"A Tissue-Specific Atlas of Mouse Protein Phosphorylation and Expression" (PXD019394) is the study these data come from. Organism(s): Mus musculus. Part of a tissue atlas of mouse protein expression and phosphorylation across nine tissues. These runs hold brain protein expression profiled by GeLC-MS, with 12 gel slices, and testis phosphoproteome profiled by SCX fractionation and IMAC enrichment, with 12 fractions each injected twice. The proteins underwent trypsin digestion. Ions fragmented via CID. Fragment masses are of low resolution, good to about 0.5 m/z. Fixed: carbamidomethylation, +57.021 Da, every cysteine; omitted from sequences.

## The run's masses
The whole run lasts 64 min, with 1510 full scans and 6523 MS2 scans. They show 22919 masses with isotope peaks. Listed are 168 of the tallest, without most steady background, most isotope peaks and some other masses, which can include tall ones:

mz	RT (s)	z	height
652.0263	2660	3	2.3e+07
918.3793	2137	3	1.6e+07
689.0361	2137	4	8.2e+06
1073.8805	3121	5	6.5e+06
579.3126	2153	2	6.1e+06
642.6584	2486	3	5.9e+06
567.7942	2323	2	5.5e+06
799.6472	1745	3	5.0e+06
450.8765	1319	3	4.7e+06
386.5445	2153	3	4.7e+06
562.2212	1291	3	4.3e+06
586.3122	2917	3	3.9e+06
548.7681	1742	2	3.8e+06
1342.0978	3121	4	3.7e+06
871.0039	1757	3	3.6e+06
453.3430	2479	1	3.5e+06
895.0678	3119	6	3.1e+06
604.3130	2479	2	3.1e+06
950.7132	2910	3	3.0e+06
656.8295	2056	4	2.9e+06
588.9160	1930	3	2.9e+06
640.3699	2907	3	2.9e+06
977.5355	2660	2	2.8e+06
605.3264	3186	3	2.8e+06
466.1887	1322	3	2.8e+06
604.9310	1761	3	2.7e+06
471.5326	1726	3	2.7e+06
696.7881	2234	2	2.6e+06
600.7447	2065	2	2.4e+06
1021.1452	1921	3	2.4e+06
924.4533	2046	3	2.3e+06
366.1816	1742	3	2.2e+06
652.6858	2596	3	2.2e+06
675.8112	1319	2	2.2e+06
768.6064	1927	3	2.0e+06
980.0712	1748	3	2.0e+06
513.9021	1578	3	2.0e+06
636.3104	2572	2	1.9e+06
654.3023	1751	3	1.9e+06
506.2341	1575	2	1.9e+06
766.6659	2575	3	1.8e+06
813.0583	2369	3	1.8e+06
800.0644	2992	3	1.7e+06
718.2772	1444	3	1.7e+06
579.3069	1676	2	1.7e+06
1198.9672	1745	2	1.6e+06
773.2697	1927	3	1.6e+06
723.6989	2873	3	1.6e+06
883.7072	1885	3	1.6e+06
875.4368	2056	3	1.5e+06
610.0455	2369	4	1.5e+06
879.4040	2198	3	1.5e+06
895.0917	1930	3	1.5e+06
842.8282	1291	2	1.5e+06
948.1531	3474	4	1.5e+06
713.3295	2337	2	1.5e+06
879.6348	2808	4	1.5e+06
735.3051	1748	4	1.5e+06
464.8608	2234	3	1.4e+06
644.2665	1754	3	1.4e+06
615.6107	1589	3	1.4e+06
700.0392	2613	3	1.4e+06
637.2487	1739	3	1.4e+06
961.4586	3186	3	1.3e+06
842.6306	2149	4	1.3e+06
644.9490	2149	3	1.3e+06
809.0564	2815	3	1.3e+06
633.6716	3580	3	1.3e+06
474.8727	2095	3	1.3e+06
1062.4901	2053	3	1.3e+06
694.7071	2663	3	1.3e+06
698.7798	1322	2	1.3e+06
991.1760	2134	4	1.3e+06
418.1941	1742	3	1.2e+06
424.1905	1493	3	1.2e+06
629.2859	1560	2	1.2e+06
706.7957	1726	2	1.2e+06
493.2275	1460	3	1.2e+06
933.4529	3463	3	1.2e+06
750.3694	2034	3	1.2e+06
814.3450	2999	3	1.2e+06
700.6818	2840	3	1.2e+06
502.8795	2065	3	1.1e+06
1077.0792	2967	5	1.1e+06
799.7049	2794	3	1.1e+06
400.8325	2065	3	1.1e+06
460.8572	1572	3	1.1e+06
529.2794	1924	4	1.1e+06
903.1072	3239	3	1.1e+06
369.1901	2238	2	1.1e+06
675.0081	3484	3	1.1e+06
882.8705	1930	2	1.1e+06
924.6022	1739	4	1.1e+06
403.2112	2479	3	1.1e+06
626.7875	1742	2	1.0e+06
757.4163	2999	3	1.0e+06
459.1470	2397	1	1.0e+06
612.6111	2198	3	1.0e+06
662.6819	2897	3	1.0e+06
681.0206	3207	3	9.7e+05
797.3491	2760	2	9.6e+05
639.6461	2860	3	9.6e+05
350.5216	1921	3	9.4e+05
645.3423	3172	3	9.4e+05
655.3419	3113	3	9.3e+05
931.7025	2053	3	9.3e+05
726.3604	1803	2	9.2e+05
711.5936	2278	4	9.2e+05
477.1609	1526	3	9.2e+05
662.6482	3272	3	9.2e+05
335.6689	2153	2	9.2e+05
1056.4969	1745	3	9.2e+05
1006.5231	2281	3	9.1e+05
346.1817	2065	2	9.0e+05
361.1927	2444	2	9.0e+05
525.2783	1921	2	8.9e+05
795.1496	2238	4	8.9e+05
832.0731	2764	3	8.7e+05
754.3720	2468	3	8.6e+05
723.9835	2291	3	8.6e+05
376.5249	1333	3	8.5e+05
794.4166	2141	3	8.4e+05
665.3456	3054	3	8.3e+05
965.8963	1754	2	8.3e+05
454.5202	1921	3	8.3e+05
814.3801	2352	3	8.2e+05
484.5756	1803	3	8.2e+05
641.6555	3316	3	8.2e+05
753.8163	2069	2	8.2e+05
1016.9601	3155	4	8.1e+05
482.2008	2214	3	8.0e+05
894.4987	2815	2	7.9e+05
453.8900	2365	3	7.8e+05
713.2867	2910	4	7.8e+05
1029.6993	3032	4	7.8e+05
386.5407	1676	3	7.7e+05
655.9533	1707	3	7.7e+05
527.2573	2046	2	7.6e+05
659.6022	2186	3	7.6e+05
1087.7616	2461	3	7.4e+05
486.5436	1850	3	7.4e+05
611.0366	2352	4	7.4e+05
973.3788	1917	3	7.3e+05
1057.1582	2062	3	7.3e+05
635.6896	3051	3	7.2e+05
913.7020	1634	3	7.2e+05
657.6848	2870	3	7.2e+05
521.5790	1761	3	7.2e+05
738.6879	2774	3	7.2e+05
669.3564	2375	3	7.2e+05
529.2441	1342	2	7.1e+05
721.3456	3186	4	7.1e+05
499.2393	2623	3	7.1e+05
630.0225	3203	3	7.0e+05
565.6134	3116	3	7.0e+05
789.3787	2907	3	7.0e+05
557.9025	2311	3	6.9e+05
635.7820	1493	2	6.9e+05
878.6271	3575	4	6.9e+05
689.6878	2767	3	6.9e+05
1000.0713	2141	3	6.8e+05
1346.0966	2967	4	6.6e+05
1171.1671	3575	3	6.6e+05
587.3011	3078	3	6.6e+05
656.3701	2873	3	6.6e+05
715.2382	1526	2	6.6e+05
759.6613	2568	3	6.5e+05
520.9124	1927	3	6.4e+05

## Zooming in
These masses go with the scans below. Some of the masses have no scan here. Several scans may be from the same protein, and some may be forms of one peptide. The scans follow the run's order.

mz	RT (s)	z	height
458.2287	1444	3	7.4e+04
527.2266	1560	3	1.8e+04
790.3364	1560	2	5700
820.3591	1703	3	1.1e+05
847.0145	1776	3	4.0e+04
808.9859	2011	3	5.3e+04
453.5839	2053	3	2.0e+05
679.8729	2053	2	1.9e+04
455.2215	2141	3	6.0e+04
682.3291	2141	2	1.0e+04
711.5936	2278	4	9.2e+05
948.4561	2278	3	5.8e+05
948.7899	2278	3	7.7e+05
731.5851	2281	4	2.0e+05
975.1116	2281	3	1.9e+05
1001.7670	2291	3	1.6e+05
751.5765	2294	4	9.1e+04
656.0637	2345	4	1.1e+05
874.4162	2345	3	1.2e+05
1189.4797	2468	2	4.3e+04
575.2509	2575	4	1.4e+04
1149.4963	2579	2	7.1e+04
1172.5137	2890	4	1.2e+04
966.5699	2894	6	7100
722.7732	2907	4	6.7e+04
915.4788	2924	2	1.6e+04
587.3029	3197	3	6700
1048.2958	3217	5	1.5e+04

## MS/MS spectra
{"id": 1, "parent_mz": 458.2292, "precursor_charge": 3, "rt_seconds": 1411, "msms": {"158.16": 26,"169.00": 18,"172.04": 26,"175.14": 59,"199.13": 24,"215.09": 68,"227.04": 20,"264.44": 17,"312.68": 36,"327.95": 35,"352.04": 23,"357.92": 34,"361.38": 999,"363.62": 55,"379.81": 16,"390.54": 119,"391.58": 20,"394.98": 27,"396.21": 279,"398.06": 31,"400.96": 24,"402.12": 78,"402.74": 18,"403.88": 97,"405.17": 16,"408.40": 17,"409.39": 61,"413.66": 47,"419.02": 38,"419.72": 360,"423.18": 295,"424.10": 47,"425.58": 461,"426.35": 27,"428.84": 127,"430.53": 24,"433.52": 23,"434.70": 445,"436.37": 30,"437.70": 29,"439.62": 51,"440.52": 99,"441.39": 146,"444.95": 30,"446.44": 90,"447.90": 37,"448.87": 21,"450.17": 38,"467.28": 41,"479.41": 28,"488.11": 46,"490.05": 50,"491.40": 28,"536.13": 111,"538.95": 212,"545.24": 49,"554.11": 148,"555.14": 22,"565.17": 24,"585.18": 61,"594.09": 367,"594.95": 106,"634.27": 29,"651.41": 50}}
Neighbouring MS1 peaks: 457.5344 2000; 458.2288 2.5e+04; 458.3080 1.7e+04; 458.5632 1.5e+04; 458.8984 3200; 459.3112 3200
Best candidate: APQTSS[Phospho]PPPVRR (prob. 0.80); or APQTS[Phospho]SPPPVRR (prob. 0.15)
The fragments leave the site open.
Peak assignments, assuming the first: 361.38 y6++; 425.58 parent-H3PO4+++; 434.70 y11+++; 423.18 b9-H3PO4++; 396.21 y7-H3PO4++ or y10-H2O+++; 538.95 y9++; 554.11 y10-H3PO4++ or b6-H3PO4; 175.14 y1

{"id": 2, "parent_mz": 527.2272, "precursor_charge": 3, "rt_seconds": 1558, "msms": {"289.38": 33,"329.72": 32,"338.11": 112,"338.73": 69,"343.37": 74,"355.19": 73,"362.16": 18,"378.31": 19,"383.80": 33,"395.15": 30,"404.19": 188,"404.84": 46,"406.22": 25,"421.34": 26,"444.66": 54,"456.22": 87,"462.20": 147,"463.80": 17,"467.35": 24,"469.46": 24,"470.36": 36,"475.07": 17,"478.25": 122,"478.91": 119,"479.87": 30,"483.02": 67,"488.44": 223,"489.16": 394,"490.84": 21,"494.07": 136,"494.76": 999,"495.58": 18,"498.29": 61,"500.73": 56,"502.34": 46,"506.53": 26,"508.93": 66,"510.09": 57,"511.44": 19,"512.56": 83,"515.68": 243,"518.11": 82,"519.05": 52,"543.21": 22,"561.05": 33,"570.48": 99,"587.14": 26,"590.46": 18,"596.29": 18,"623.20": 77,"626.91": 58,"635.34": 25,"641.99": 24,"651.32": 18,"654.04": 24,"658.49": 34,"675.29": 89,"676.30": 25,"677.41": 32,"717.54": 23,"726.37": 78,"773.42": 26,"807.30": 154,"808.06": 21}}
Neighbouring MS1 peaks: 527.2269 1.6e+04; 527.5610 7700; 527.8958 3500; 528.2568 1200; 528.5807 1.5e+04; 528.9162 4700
Best candidate: KAKS[Phospho]PT[Phospho]PSLS[Phospho]PAR (prob. 0.90)
Peak assignments: 404.19 y7++; 807.30 y7; 478.25 b4-NH3; 338.11 b6-H3PO4++; 570.48 b10-H3PO4++; 675.29 b6-H3PO4; 623.20 y5; 676.30 b6-H3PO4 iso1

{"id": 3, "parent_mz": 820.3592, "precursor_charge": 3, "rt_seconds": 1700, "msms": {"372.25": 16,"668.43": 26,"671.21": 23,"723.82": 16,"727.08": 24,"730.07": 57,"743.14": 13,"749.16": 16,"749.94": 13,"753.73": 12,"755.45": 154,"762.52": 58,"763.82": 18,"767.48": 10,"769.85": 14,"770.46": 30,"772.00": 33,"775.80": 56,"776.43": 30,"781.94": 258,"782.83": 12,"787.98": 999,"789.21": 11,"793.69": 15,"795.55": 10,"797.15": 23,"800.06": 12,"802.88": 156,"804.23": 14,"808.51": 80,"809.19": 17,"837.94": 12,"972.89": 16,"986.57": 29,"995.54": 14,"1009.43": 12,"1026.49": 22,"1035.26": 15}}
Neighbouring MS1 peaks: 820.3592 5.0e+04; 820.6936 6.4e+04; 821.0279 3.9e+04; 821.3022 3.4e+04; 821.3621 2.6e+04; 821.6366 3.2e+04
Best candidate: SS[Phospho]PKEEVASEPEEAAS[Phospho]PTTPKK (prob. 0.45); or SSPKEEVAS[Phospho]EPEEAAS[Phospho]PTTPKK (prob. 0.15); or S[Phospho]SPKEEVASEPEEAAS[Phospho]PTTPKK (prob. 0.10); or SS[Phospho]PKEEVASEPEEAASPTT[Phospho]PKK (prob. 0.05)
The fragments leave the site open.
Peak assignments, assuming the first: 787.98 parent-H3PO4+++; 762.52 b15-H3PO4++; 775.80 b14++; 668.43 y12++; 727.08 b14-H3PO4++; 671.21 y6; 1026.49 b10-H3PO4

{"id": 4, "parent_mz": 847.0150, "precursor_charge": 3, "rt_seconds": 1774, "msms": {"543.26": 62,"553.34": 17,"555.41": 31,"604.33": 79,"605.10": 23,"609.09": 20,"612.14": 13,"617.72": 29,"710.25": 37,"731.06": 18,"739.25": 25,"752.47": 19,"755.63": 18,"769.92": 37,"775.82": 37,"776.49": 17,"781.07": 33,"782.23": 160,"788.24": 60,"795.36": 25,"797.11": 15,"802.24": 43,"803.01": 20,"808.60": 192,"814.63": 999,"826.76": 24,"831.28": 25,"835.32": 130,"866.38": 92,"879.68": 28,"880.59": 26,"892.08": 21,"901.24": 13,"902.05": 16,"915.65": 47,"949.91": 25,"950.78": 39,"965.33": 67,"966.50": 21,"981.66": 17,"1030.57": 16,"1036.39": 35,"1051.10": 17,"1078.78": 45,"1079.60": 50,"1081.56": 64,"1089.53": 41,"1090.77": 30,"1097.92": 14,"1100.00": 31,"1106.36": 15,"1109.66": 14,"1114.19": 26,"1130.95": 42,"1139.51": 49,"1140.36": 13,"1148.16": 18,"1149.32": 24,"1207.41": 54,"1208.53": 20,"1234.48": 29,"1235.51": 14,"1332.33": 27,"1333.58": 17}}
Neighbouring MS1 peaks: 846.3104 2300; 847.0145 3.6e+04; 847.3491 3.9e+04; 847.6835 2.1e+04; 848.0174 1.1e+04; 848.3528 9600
Best candidate: KSS[Phospho]PKEEVAS[Phospho]EPEEAAS[Phospho]PTTPK (prob. 0.65); or KS[Phospho]SPKEEVAS[Phospho]EPEEAAS[Phospho]PTTPK (prob. 0.20); or KS[Phospho]S[Phospho]PKEEVASEPEEAAS[Phospho]PTTPK (prob. 0.10)
The fragments leave the site open.
Peak assignments, assuming the first: 814.63 parent-H3PO4+++; 835.32 y8-NH3 or b14-H2O++; 866.38 b7 or b16-H3PO4++; 604.33 y11++; 965.33 b8; 543.26 y5; 1207.41 y11; 710.25 y6; 1036.39 b9; 1234.48 b11-H3PO4; 617.72 b11-H3PO4++; 831.28 b15-H3PO4++; 795.36 b14-H3PO4++; 949.91 b17-H3PO4++; 1208.53 y11 iso1; 1235.51 b11-H3PO4 iso1

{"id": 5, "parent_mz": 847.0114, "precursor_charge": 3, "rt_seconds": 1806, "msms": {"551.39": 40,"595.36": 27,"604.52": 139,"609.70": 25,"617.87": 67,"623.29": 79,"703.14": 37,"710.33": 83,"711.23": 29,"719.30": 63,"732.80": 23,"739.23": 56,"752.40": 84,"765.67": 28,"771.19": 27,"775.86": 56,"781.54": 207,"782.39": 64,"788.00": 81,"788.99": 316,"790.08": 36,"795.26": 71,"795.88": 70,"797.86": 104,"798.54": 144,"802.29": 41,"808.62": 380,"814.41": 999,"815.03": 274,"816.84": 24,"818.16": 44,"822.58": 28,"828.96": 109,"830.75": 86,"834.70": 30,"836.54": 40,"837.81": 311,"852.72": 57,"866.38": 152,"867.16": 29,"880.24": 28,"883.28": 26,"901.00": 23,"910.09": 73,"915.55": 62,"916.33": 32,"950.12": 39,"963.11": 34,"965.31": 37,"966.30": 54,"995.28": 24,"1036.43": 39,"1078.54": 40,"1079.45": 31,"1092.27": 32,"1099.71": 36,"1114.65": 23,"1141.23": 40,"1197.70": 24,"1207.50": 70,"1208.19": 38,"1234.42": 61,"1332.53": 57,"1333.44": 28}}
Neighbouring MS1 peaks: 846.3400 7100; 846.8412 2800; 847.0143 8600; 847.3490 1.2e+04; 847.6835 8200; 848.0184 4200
Best candidate: KSS[Phospho]PKEEVAS[Phospho]EPEEAASPTT[Phospho]PK (prob. 0.50); or KS[Phospho]SPKEEVAS[Phospho]EPEEAASPTT[Phospho]PK (prob. 0.15); or KSS[Phospho]PKEEVAS[Phospho]EPEEAAS[Phospho]PTTPK (prob. 0.10); or KSS[Phospho]PKEEVAS[Phospho]EPEEAASPT[Phospho]TPK (prob. 0.10)
The fragments leave the site open.
Peak assignments, assuming the first: 814.41 parent-H3PO4+++; 837.81 y15++; 781.54 y7; 866.38 b7; 798.54 b21+++ or y21-H2O+++; 604.52 y11++; 830.75 b15-H3PO4++; 752.40 y13++; 710.33 y6; 788.00 y14++; 623.29 y5; 910.09 b17-H3PO4++; 795.26 b14-H3PO4++; 1207.50 y11; 617.87 b11-H3PO4++; 782.39 y7 iso1; 719.30 b6-H2O; 1332.53 b11; 1036.43 b9; 711.23 y6 iso1; 1333.44 b11 iso1

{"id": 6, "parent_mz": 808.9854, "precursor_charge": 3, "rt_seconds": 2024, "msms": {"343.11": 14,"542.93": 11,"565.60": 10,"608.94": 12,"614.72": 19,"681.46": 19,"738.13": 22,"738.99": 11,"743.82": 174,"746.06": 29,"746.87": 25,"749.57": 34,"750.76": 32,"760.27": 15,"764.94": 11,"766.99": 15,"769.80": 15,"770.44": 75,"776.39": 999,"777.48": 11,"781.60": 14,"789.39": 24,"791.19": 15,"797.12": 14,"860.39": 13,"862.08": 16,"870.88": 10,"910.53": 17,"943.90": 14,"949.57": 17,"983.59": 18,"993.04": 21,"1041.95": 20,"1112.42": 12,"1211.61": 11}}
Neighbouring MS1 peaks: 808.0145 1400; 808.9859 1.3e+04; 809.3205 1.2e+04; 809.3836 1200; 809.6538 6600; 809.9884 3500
Best candidate: RADS[Phospho]ES[Phospho]EEDEQESEEVRLK (prob. 0.60); or RADSES[Phospho]EEDEQES[Phospho]EEVRLK (prob. 0.20); or RADS[Phospho]ESEEDEQES[Phospho]EEVRLK (prob. 0.10)
The fragments leave the site open.
Peak assignments, assuming the first: 776.39 parent-H3PO4+++; 746.06 y12++; 993.04 y16-H3PO4++

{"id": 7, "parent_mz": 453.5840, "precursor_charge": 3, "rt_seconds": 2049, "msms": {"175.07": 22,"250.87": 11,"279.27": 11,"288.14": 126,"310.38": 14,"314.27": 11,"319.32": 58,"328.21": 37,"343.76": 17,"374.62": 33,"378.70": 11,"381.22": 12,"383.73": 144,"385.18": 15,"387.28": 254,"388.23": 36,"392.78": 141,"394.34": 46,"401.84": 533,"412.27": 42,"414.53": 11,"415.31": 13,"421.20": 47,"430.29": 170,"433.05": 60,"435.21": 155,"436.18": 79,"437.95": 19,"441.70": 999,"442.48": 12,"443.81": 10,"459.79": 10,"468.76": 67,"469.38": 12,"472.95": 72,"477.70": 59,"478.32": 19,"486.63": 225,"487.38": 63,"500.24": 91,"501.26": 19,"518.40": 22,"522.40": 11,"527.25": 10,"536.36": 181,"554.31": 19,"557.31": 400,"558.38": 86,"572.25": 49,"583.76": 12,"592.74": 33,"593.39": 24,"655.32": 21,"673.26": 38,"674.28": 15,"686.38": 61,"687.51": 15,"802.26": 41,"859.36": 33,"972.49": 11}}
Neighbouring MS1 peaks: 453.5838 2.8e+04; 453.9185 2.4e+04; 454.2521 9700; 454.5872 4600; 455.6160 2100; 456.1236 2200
Best candidate: PRGSSSTEGLVLR (prob. 0.99)
Peak assignments: 401.84 b8++; 557.31 y5; 387.28 y3; 486.63 b10++; 536.36 b11++; 430.29 b9++; 392.78 b8-H2O++; 288.14 y2; 500.24 y4; 558.38 y5 iso1; 686.38 y6; 477.70 b10-H2O++; 572.25 b6; 394.34 y7++; 802.26 b8; 673.26 b7; 328.21 b7-H2O++; 388.23 y3 iso1; 859.36 b9; 592.74 b12++; 175.07 y1; 655.32 b7-H2O; 501.26 y4 iso1; 674.28 b7 iso1; 687.51 y6 iso1

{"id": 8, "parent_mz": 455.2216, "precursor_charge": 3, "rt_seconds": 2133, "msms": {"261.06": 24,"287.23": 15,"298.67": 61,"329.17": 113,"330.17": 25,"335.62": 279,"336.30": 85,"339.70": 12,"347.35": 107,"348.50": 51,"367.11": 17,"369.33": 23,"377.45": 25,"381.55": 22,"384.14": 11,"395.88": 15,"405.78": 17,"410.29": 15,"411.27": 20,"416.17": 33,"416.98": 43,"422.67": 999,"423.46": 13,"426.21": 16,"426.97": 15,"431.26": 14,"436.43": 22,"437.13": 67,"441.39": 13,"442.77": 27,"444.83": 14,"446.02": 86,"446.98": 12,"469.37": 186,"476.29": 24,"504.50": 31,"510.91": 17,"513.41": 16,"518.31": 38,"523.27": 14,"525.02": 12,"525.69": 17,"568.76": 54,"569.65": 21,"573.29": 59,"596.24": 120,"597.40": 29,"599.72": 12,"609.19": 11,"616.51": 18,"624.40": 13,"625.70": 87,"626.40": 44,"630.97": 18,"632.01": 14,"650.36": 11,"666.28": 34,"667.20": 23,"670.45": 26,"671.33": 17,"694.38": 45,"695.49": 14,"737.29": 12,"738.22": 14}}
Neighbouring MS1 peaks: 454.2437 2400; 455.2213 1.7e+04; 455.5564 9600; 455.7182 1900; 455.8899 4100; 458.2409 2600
Best candidate: LNRET[Phospho]PPFPGR (prob. 0.99)
Peak assignments: 422.67 parent-H3PO4+++; 335.62 y6++; 469.37 b8-H3PO4++; 596.24 b5-H3PO4; 329.17 y3; 347.35 b6-H3PO4++; 625.70 y10++; 298.67 b5-H3PO4++; 573.29 y5; 568.76 y9++; 694.38 b5; 597.40 b5-H3PO4 iso1; 670.45 y6; 377.45 y7-H3PO4++; 476.29 y4; 695.49 b5 iso1

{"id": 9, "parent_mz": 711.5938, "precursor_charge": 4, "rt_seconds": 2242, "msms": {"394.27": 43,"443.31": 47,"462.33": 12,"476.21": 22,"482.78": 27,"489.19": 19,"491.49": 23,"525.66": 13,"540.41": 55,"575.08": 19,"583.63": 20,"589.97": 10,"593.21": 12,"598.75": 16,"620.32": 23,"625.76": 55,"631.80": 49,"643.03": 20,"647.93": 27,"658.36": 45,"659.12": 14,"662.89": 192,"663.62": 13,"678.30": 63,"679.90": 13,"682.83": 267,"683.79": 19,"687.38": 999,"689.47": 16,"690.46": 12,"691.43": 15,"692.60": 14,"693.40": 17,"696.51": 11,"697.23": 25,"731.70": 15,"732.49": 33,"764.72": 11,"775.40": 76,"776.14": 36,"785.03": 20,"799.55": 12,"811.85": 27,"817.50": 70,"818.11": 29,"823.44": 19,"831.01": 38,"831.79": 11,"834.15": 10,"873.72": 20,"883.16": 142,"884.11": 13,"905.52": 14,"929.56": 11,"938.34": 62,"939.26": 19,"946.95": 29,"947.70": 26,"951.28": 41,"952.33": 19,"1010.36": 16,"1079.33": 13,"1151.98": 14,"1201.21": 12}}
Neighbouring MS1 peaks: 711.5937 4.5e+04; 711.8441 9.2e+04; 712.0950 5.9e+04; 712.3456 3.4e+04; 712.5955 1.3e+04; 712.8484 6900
Best candidate: KPPAPPS[Phospho]PVQSQSPSTNWS[Phospho]PAVPAKK (prob. 0.70); or KPPAPPS[Phospho]PVQSQSPS[Phospho]TNWSPAVPAKK (prob. 0.15); or KPPAPPS[Phospho]PVQSQS[Phospho]PSTNWSPAVPAKK (prob. 0.05)
The fragments leave the site open.
Peak assignments, assuming the first: 687.38 parent-H3PO4++++; 883.16 y16++; 775.40 y14++; 817.50 y22+++; 443.31 y4; 394.27 b4; 951.28 b9; 946.95 y17++; 647.93 b12++; 697.23 y19+++; 476.21 b9++; 952.33 b9 iso1

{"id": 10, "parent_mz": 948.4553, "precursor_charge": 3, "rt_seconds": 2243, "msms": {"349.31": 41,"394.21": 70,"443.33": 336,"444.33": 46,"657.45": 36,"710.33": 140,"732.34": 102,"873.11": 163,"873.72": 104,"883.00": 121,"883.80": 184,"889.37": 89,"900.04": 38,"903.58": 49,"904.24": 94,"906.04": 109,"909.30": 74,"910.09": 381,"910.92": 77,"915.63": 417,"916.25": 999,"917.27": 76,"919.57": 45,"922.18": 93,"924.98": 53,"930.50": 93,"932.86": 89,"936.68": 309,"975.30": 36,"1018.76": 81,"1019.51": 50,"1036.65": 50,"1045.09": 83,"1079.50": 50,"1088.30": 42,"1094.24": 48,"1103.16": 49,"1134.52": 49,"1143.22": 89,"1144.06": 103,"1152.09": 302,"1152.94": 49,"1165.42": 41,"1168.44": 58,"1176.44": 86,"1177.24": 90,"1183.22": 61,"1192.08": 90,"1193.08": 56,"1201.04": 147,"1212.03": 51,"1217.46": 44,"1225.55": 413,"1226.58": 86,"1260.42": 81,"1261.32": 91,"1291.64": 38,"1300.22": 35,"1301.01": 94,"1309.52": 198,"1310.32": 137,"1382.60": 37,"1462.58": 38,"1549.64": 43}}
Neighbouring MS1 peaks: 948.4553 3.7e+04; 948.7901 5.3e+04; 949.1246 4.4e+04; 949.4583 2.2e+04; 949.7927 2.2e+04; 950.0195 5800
Best candidate: KPPAPPS[Phospho]PVQSQSPSTNWS[Phospho]PAVPAKK (prob. 0.45); or KPPAPPS[Phospho]PVQSQS[Phospho]PSTNWSPAVPAKK (prob. 0.20); or KPPAPPS[Phospho]PVQSQSPS[Phospho]TNWSPAVPAKK (prob. 0.10); or KPPAPPS[Phospho]PVQSQSPST[Phospho]NWSPAVPAKK (prob. 0.05)
The fragments leave the site open.
Peak assignments, assuming the first: 916.25 parent-H3PO4+++; 1225.55 y22++; 443.33 y4; 1309.52 y24++; 1201.04 b22++; 710.33 y7; 883.00 y16++; 906.04 y25+++; 873.72 y24+++ or y16-H2O++; 732.34 y13++; 1301.01 y24-NH3++ or y24-H2O++; 1261.32 y23++; 1177.24 y21++ or y10; 1192.08 b22-H2O++; 1176.44 y22-H3PO4++; 1045.09 y19++; 1018.76 b19-H3PO4++; 394.21 b4; 1212.03 y23-H3PO4++; 444.33 y4 iso1; 1549.64 y14; 1462.58 y13; 657.45 b7-H3PO4; 1300.22 b25-H3PO4++

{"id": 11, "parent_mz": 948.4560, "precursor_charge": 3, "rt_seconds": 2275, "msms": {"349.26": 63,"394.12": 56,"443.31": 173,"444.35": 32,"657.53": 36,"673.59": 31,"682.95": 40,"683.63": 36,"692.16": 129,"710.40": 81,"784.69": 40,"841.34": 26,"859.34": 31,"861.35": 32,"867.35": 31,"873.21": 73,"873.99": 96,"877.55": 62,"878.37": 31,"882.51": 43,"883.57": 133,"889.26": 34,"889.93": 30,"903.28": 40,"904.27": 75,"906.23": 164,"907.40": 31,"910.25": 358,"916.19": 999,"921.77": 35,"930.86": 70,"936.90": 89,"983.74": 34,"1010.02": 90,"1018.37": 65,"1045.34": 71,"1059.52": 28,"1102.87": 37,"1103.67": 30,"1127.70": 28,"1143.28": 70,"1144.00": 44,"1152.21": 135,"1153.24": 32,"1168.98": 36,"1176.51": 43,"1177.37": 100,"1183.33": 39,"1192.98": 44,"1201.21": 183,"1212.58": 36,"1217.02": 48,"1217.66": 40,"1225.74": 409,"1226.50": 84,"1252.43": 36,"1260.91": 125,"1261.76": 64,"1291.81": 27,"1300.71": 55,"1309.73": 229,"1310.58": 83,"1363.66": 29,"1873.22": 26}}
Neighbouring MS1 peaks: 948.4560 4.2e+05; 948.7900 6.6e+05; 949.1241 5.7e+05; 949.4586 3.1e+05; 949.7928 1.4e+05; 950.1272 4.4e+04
Best candidate: KPPAPPS[Phospho]PVQSQSPSTNWS[Phospho]PAVPAKK (prob. 0.40); or KPPAPPSPVQSQS[Phospho]PSTNWS[Phospho]PAVPAKK (prob. 0.25); or KPPAPPS[Phospho]PVQSQS[Phospho]PSTNWSPAVPAKK (prob. 0.10); or KPPAPPSPVQS[Phospho]QSPSTNWS[Phospho]PAVPAKK (prob. 0.10)
The fragments leave the site open.
Peak assignments, assuming the first: 916.19 parent-H3PO4+++; 1225.74 y22++; 1309.73 y24++; 1201.21 b22++; 443.31 y4; 906.23 y25+++; 1152.21 b22-H3PO4++; 1260.91 y23++ or y24-H3PO4++; 1177.37 y10 or y21++; 873.99 y16-H2O++; 710.40 y7; 1018.37 b19-H3PO4++; 877.55 y8; 394.12 b4; 1176.51 y22-H3PO4++; 1102.87 b21-H3PO4++; 657.53 b7-H3PO4; 444.35 y4 iso1; 878.37 y8 iso1; 859.34 y8-H2O; 1363.66 b13-H2O

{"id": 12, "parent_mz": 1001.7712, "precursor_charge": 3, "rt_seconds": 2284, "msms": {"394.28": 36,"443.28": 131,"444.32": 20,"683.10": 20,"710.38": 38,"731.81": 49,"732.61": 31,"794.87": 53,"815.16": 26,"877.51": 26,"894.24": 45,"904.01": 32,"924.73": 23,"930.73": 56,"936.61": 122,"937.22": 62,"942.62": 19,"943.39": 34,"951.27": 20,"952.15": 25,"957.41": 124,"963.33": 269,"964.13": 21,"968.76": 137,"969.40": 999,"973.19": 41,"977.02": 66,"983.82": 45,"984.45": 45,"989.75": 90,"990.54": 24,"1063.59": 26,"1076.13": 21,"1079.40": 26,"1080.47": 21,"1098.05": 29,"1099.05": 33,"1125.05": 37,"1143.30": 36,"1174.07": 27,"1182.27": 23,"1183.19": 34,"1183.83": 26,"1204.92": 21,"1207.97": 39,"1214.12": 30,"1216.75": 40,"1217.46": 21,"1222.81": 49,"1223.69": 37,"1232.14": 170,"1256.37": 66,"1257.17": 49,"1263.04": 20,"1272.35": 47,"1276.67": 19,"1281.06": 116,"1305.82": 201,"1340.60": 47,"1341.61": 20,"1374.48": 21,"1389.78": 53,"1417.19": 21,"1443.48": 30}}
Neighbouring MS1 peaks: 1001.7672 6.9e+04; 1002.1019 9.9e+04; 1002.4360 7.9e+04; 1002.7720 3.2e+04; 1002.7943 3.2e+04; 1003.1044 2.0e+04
Best candidate: KPPAPPS[Phospho]PVQS[Phospho]QS[Phospho]PSTNWS[Phospho]PAVPAKK (prob. 0.85)
Peak assignments: 969.40 parent-H3PO4+++; 963.33 y16++; 1305.82 y22++; 443.28 y4; 1281.06 b22++; 731.81 y13++; 1340.60 y24-H3PO4++; 1207.97 y21-H3PO4++; 710.38 y7; 1125.05 y19++; 394.28 b4; 877.51 y8; 1063.59 y9; 1374.48 b12; 1076.13 y19-H3PO4++; 444.32 y4 iso1; 1276.67 b12-H3PO4

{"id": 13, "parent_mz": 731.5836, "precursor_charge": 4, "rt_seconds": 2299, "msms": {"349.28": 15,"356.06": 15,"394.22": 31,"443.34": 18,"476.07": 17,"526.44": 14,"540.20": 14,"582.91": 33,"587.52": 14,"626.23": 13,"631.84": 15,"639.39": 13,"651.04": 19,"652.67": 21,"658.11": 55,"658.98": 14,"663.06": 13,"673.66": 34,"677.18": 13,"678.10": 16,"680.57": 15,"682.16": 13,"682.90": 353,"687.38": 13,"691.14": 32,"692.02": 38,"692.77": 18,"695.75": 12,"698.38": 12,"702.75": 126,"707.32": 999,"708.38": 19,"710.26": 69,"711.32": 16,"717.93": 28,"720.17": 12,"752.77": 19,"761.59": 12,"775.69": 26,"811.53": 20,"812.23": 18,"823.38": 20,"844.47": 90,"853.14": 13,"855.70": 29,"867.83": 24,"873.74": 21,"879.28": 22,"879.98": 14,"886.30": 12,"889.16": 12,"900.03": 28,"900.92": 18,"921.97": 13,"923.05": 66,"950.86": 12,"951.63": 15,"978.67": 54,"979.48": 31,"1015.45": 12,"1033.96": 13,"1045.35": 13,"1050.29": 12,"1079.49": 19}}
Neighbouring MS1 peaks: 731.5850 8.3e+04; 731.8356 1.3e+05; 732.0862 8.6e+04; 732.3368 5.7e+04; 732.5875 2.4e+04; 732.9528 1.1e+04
Best candidate: KPPAPPS[Phospho]PVQSQS[Phospho]PSTNWS[Phospho]PAVPAKK (prob. 0.45); or KPPAPPS[Phospho]PVQS[Phospho]QS[Phospho]PSTNWSPAVPAKK (prob. 0.10); or KPPAPPS[Phospho]PVQS[Phospho]QSPSTNWS[Phospho]PAVPAKK (prob. 0.10); or KPPAPPS[Phospho]PVQSQS[Phospho]PS[Phospho]TNWSPAVPAKK (prob. 0.10)
The fragments leave the site open.
Peak assignments, assuming the first: 707.32 parent-H3PO4++++; 844.47 y22+++; 710.26 y7; 923.05 y16++; 394.22 b4; 879.28 y15++; 711.32 y7 iso1

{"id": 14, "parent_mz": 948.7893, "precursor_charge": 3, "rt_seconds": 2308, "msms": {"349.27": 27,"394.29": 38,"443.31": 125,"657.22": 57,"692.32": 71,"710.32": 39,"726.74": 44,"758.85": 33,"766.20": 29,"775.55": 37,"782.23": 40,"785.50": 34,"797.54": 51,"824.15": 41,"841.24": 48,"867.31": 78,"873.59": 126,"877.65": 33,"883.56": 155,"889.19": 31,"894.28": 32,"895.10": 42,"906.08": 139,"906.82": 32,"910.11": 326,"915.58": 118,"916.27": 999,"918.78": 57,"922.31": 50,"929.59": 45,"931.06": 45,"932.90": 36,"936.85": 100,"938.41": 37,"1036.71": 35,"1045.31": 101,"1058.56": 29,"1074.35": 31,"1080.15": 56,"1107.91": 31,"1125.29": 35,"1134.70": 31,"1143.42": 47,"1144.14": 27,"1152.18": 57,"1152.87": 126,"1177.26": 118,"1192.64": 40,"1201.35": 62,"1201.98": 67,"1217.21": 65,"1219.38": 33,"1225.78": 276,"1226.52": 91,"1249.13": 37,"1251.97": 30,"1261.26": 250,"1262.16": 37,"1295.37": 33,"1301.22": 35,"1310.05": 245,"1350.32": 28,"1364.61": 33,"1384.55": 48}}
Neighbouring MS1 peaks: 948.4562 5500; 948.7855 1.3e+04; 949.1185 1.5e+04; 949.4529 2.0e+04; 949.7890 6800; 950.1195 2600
Best candidate: KPPAPPS[Phospho]PVQSQS[Phospho]PSTNWSPAVPAKK selected as M+1 (prob. 0.50); or KPPAPPS[Phospho]PVQSQSPSTNWS[Phospho]PAVPAKK selected as M+1 (prob. 0.10); or KPPAPPS[Phospho]PVQSQSPS[Phospho]TNWSPAVPAKK selected as M+1 (prob. 0.10); or KPPAPPS[Phospho]PVQSQSPST[Phospho]NWSPAVPAKK selected as M+1 (prob. 0.05)
The fragments leave the site open.
Peak assignments, assuming the first: 916.27 parent-H3PO4+++; 1225.78 y22++; 1261.26 y23++; 1310.05 y24++; 906.08 y25+++; 873.59 y24+++ or b16++; 443.31 y4; 1177.26 y21++; 1045.31 y19++; 657.22 b7-H3PO4; 1152.18 b22-H3PO4++; 797.54 y8; 931.06 b17++; 710.32 y7; 394.29 b4; 775.55 y14++

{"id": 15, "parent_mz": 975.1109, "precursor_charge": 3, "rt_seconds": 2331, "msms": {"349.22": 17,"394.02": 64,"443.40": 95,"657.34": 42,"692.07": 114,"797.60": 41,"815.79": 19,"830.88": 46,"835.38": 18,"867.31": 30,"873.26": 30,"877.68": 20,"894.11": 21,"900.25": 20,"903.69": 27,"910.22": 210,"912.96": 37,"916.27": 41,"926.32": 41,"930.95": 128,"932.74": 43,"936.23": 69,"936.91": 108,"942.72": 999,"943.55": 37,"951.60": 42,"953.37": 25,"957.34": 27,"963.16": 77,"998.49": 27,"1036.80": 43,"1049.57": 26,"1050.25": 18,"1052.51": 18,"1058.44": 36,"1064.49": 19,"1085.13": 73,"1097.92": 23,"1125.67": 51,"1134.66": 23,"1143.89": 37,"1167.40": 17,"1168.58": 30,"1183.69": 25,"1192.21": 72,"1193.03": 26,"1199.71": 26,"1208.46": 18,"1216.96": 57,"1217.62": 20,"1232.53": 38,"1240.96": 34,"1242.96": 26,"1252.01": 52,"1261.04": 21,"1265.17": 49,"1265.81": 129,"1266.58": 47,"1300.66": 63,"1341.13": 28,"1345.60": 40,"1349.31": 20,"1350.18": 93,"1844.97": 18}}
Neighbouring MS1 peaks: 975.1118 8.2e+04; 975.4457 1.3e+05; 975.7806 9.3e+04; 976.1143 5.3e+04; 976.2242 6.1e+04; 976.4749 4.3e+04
Best candidate: KPPAPPS[Phospho]PVQSQS[Phospho]PSTNWS[Phospho]PAVPAKK (prob. 0.35); or KPPAPPS[Phospho]PVQS[Phospho]QS[Phospho]PSTNWSPAVPAKK (prob. 0.25); or KPPAPPS[Phospho]PVQSQS[Phospho]PS[Phospho]TNWSPAVPAKK (prob. 0.10); or KPPAPPS[Phospho]PVQSQSPS[Phospho]TNWS[Phospho]PAVPAKK (prob. 0.10)
The fragments leave the site open.
Peak assignments, assuming the first: 942.72 parent-H3PO4+++; 1265.81 y22++; 930.95 b17++; 443.40 y4; 1085.13 y19++; 1192.21 b22-H3PO4++; 1300.66 y24-H3PO4++; 657.34 b7-H3PO4; 951.60 b9; 1058.44 b19-H3PO4++; 1349.31 y25-H3PO4++; 1844.97 y16

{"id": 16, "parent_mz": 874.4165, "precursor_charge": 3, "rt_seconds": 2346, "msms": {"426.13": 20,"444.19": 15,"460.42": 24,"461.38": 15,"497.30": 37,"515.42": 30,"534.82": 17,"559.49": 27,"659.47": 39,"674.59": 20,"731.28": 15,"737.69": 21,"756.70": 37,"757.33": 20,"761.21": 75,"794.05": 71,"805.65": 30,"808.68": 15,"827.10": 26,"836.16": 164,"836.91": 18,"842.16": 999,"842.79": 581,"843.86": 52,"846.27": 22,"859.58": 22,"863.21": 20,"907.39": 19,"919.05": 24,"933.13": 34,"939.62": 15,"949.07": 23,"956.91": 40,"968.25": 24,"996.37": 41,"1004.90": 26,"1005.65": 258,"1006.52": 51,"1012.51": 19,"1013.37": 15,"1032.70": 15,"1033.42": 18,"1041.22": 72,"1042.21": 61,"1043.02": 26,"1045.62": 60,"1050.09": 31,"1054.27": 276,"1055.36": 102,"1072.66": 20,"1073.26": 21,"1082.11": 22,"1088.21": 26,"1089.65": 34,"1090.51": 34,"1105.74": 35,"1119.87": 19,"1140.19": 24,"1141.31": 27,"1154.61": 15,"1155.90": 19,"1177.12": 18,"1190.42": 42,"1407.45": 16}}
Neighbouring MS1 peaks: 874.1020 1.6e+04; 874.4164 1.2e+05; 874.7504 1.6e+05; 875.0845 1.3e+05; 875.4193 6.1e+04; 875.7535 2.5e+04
Best candidate: SGVAEAPGGSKAPS[Phospho]IDGKEDLDLAEK (prob. 0.90)
Peak assignments: 842.16 parent-H3PO4+++; 1054.27 y20++; 1005.65 y19++; 836.16 b18-H2O++; 497.30 b6-H2O; 805.65 y14++; 515.42 b6; 460.42 y4; 426.13 b5-H2O

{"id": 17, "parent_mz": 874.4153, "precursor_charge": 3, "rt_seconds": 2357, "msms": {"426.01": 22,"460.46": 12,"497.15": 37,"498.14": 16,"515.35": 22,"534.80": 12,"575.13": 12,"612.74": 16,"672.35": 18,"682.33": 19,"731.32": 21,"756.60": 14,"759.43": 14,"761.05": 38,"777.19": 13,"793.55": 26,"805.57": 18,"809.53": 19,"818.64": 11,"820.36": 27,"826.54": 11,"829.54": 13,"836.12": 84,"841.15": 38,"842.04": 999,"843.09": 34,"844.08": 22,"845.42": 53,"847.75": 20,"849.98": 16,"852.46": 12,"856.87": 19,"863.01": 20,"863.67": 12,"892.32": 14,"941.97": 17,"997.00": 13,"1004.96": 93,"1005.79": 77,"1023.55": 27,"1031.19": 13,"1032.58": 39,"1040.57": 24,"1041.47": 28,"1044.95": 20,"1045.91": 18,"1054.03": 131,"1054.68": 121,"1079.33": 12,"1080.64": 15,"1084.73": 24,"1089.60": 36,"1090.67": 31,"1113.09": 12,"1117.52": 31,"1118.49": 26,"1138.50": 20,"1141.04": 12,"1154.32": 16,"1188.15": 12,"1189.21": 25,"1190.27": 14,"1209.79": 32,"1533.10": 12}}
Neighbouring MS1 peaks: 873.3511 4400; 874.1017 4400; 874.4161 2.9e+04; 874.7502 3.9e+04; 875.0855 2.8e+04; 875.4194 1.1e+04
Best candidate: SGVAEAPGGSKAPS[Phospho]IDGKEDLDLAEK (prob. 0.95)
Peak assignments: 842.04 parent-H3PO4+++; 1054.03 y20++; 1004.96 y20-H3PO4++; 1032.58 b22-H3PO4++; 841.15 y15++; 497.15 b6-H2O; 1117.52 y10; 1118.49 y10 iso1; 1189.21 b25-H3PO4++; 1040.57 y21-H3PO4++; 515.35 b6; 498.14 b6-H2O iso1

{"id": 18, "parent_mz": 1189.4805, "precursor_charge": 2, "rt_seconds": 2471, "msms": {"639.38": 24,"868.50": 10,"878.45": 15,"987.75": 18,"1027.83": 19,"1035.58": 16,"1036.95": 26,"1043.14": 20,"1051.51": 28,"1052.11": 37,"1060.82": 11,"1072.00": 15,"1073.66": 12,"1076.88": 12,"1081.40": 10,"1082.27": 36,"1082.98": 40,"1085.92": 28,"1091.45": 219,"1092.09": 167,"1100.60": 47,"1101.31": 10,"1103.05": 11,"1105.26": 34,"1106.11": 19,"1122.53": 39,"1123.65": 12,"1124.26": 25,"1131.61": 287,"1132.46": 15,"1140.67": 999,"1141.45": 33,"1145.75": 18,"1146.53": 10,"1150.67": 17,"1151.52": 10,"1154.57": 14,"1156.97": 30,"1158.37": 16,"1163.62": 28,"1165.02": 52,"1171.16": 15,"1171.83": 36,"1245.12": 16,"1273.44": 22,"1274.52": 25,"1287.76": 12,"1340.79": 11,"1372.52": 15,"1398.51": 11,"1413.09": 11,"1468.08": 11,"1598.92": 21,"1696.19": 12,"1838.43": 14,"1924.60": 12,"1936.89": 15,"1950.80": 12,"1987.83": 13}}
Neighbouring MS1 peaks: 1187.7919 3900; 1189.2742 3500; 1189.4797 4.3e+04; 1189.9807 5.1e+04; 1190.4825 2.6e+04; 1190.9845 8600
Best candidate: HAFSPVAS[Phospho]VES[Phospho]AS[Phospho]GETLHSPK (prob. 0.20); or HAFSPVAS[Phospho]VES[Phospho]ASGETLHS[Phospho]PK (prob. 0.20); or HAFS[Phospho]PVASVES[Phospho]AS[Phospho]GETLHSPK (prob. 0.20); or HAFS[Phospho]PVASVES[Phospho]ASGETLHS[Phospho]PK (prob. 0.20)
The fragments leave the site open.
Peak assignments, assuming the first: 1140.67 parent-H3PO4++; 1105.26 b10; 1085.92 y19++; 639.38 b6; 1273.44 y11; 1106.11 b10 iso1; 878.45 b9-H3PO4

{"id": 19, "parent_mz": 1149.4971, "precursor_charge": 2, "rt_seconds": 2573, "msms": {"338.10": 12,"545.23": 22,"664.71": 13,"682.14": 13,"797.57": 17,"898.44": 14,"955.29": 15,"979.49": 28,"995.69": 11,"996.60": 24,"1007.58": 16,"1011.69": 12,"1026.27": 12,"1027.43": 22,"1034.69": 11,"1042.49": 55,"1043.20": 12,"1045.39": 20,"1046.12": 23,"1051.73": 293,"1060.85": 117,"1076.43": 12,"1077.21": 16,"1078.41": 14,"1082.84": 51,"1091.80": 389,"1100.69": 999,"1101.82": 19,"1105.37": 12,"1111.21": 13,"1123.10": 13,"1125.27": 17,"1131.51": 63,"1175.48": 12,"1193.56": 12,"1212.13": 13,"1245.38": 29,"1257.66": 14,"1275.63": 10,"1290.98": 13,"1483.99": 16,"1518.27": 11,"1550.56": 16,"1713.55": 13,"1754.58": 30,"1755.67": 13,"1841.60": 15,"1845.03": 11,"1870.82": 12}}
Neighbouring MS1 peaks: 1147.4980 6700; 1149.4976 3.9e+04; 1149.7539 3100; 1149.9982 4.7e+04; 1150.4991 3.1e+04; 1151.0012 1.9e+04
Best candidate: HAFS[Phospho]PVASVES[Phospho]ASGETLHSPK (prob. 0.60); or HAFSPVAS[Phospho]VES[Phospho]ASGETLHSPK (prob. 0.15); or HAFS[Phospho]PVASVESASGETLHS[Phospho]PK (prob. 0.10)
The fragments leave the site open.
Peak assignments, assuming the first: 1100.69 parent-H3PO4++; 1245.38 b12-H3PO4; 996.60 y19-H3PO4++; 1027.43 b20-H3PO4++; 1045.39 y19++; 1007.58 b10-H3PO4

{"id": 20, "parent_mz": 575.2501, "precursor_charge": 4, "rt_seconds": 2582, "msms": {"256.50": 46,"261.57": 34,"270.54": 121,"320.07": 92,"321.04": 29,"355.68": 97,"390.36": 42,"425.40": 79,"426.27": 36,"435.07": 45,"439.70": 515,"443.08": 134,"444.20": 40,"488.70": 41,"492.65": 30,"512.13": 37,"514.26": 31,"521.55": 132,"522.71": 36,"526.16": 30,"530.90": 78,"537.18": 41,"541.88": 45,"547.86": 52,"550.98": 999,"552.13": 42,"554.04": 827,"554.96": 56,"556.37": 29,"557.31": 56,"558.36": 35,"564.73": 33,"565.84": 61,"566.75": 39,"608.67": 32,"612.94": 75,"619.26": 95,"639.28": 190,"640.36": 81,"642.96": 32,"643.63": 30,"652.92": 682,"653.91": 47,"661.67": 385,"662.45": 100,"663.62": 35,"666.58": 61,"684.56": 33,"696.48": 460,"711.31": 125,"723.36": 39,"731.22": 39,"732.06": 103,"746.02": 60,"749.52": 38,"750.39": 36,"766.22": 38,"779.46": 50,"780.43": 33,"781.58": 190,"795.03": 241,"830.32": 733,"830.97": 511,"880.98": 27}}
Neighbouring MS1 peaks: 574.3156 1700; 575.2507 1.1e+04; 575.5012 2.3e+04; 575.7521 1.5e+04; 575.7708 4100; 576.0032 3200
Best candidate: HAFSPVAS[Phospho]VESASGETLHS[Phospho]PK (prob. 0.35); or HAFSPVAS[Phospho]VESAS[Phospho]GETLHSPK (prob. 0.20); or HAFSPVAS[Phospho]VES[Phospho]ASGETLHSPK (prob. 0.20); or HAFSPVAS[Phospho]VESASGET[Phospho]LHSPK (prob. 0.05)
The fragments leave the site open.
Peak assignments, assuming the first: 550.98 parent-H3PO4++++; 554.04 y10++ or y15+++; 830.32 y15++; 652.92 y12-H2O++ or b19-H3PO4+++; 661.67 y12++; 795.03 y14++; 639.28 b6; 781.58 y15-H3PO4++; 443.08 b4; 711.31 y13++; 270.54 b5++; 355.68 b7++; 619.26 y17+++; 320.07 b6++; 640.36 b6 iso1; 390.36 b8-H3PO4++; 444.20 b4 iso1

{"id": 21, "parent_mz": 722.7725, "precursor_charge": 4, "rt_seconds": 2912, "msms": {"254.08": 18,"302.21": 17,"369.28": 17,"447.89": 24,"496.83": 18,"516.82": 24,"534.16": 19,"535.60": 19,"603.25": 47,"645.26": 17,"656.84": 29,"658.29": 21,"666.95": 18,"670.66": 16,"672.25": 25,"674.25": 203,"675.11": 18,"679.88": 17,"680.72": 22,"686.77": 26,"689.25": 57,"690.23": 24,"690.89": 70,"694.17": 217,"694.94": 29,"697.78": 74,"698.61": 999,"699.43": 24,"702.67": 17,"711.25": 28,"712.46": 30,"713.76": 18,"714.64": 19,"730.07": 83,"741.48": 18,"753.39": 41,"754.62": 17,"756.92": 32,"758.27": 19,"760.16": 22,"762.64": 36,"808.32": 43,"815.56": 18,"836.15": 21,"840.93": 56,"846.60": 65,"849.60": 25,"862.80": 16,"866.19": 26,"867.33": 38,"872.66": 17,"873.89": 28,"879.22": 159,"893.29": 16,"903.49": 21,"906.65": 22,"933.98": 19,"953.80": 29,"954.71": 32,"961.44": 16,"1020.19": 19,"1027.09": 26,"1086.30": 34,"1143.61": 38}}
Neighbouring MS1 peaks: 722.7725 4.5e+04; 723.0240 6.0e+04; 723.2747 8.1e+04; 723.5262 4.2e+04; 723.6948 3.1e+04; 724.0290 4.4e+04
Best candidate: not identified

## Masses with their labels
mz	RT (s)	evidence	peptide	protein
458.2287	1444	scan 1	APQTSS[Phospho]PPPVRR (site uncertain)	Srrm1
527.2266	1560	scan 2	KAKS[Phospho]PT[Phospho]PSLS[Phospho]PAR	Srrm1
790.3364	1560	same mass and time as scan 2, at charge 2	KAKS[Phospho]PT[Phospho]PSLS[Phospho]PAR	Srrm1
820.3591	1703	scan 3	SS[Phospho]PKEEVASEPEEAAS[Phospho]PTTPKK (only a guess)	Nop56, if the peptide is right
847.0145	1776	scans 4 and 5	KSS[Phospho]PKEEVAS[Phospho]EPEEAAS[Phospho]PTTPK (site uncertain)	Nop56
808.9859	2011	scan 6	RADS[Phospho]ES[Phospho]EEDEQESEEVRLK (site uncertain)	Splicing factor C9orf78 homolog (Q3TQI7)
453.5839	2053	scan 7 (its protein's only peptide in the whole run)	PRGSSSTEGLVLR	Predicted gene, 21928 (A0ABA7IXB9) (rests on one peptide)
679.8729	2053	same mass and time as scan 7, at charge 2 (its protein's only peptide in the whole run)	PRGSSSTEGLVLR	Predicted gene, 21928 (A0ABA7IXB9) (rests on one peptide)
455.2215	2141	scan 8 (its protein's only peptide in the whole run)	LNRET[Phospho]PPFPGR	Lrrc49 (rests on one peptide)
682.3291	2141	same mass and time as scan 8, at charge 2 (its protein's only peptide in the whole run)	LNRET[Phospho]PPFPGR	Lrrc49 (rests on one peptide)
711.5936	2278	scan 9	KPPAPPS[Phospho]PVQSQSPSTNWS[Phospho]PAVPAKK (site uncertain)	Srrm1
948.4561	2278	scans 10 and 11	KPPAPPS[Phospho]PVQSQSPSTNWS[Phospho]PAVPAKK (only a guess)	Srrm1, if the peptide is right
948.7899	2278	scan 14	KPPAPPS[Phospho]PVQSQS[Phospho]PSTNWSPAVPAKK selected as M+1 (only a guess)	Srrm1, if the peptide is right
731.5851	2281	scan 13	KPPAPPS[Phospho]PVQSQS[Phospho]PSTNWS[Phospho]PAVPAKK (only a guess)	Srrm1, if the peptide is right
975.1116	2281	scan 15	KPPAPPS[Phospho]PVQSQS[Phospho]PSTNWS[Phospho]PAVPAKK (only a guess)	Srrm1, if the peptide is right
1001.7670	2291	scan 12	KPPAPPS[Phospho]PVQS[Phospho]QS[Phospho]PSTNWS[Phospho]PAVPAKK	Srrm1
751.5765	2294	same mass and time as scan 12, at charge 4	KPPAPPS[Phospho]PVQS[Phospho]QS[Phospho]PSTNWS[Phospho]PAVPAKK	Srrm1
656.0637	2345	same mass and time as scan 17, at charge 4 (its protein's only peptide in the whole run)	SGVAEAPGGSKAPS[Phospho]IDGKEDLDLAEK	Brd8 (rests on one peptide)
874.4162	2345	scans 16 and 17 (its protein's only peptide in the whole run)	SGVAEAPGGSKAPS[Phospho]IDGKEDLDLAEK	Brd8 (rests on one peptide)
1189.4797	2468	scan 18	HAFSPVAS[Phospho]VES[Phospho]AS[Phospho]GETLHSPK (only a guess)	Ahsg, if the peptide is right
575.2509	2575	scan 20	HAFSPVAS[Phospho]VESASGETLHS[Phospho]PK (site uncertain)	Ahsg
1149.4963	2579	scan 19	HAFS[Phospho]PVASVES[Phospho]ASGETLHSPK (uncertain)	Ahsg, if the peptide is right
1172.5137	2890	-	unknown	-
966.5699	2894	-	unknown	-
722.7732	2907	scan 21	unknown	-
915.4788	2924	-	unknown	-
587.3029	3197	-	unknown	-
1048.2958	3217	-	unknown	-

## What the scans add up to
- Scans 1, 2, 9 and 12: 3 peptides of Serine/arginine repetitive matrix protein 1 (Srrm1, Q52KI8). These scans cover residues 709-720 and 804-841 of its 946 residues. Scans 10, 11, 13, 14 and 15 may belong here too.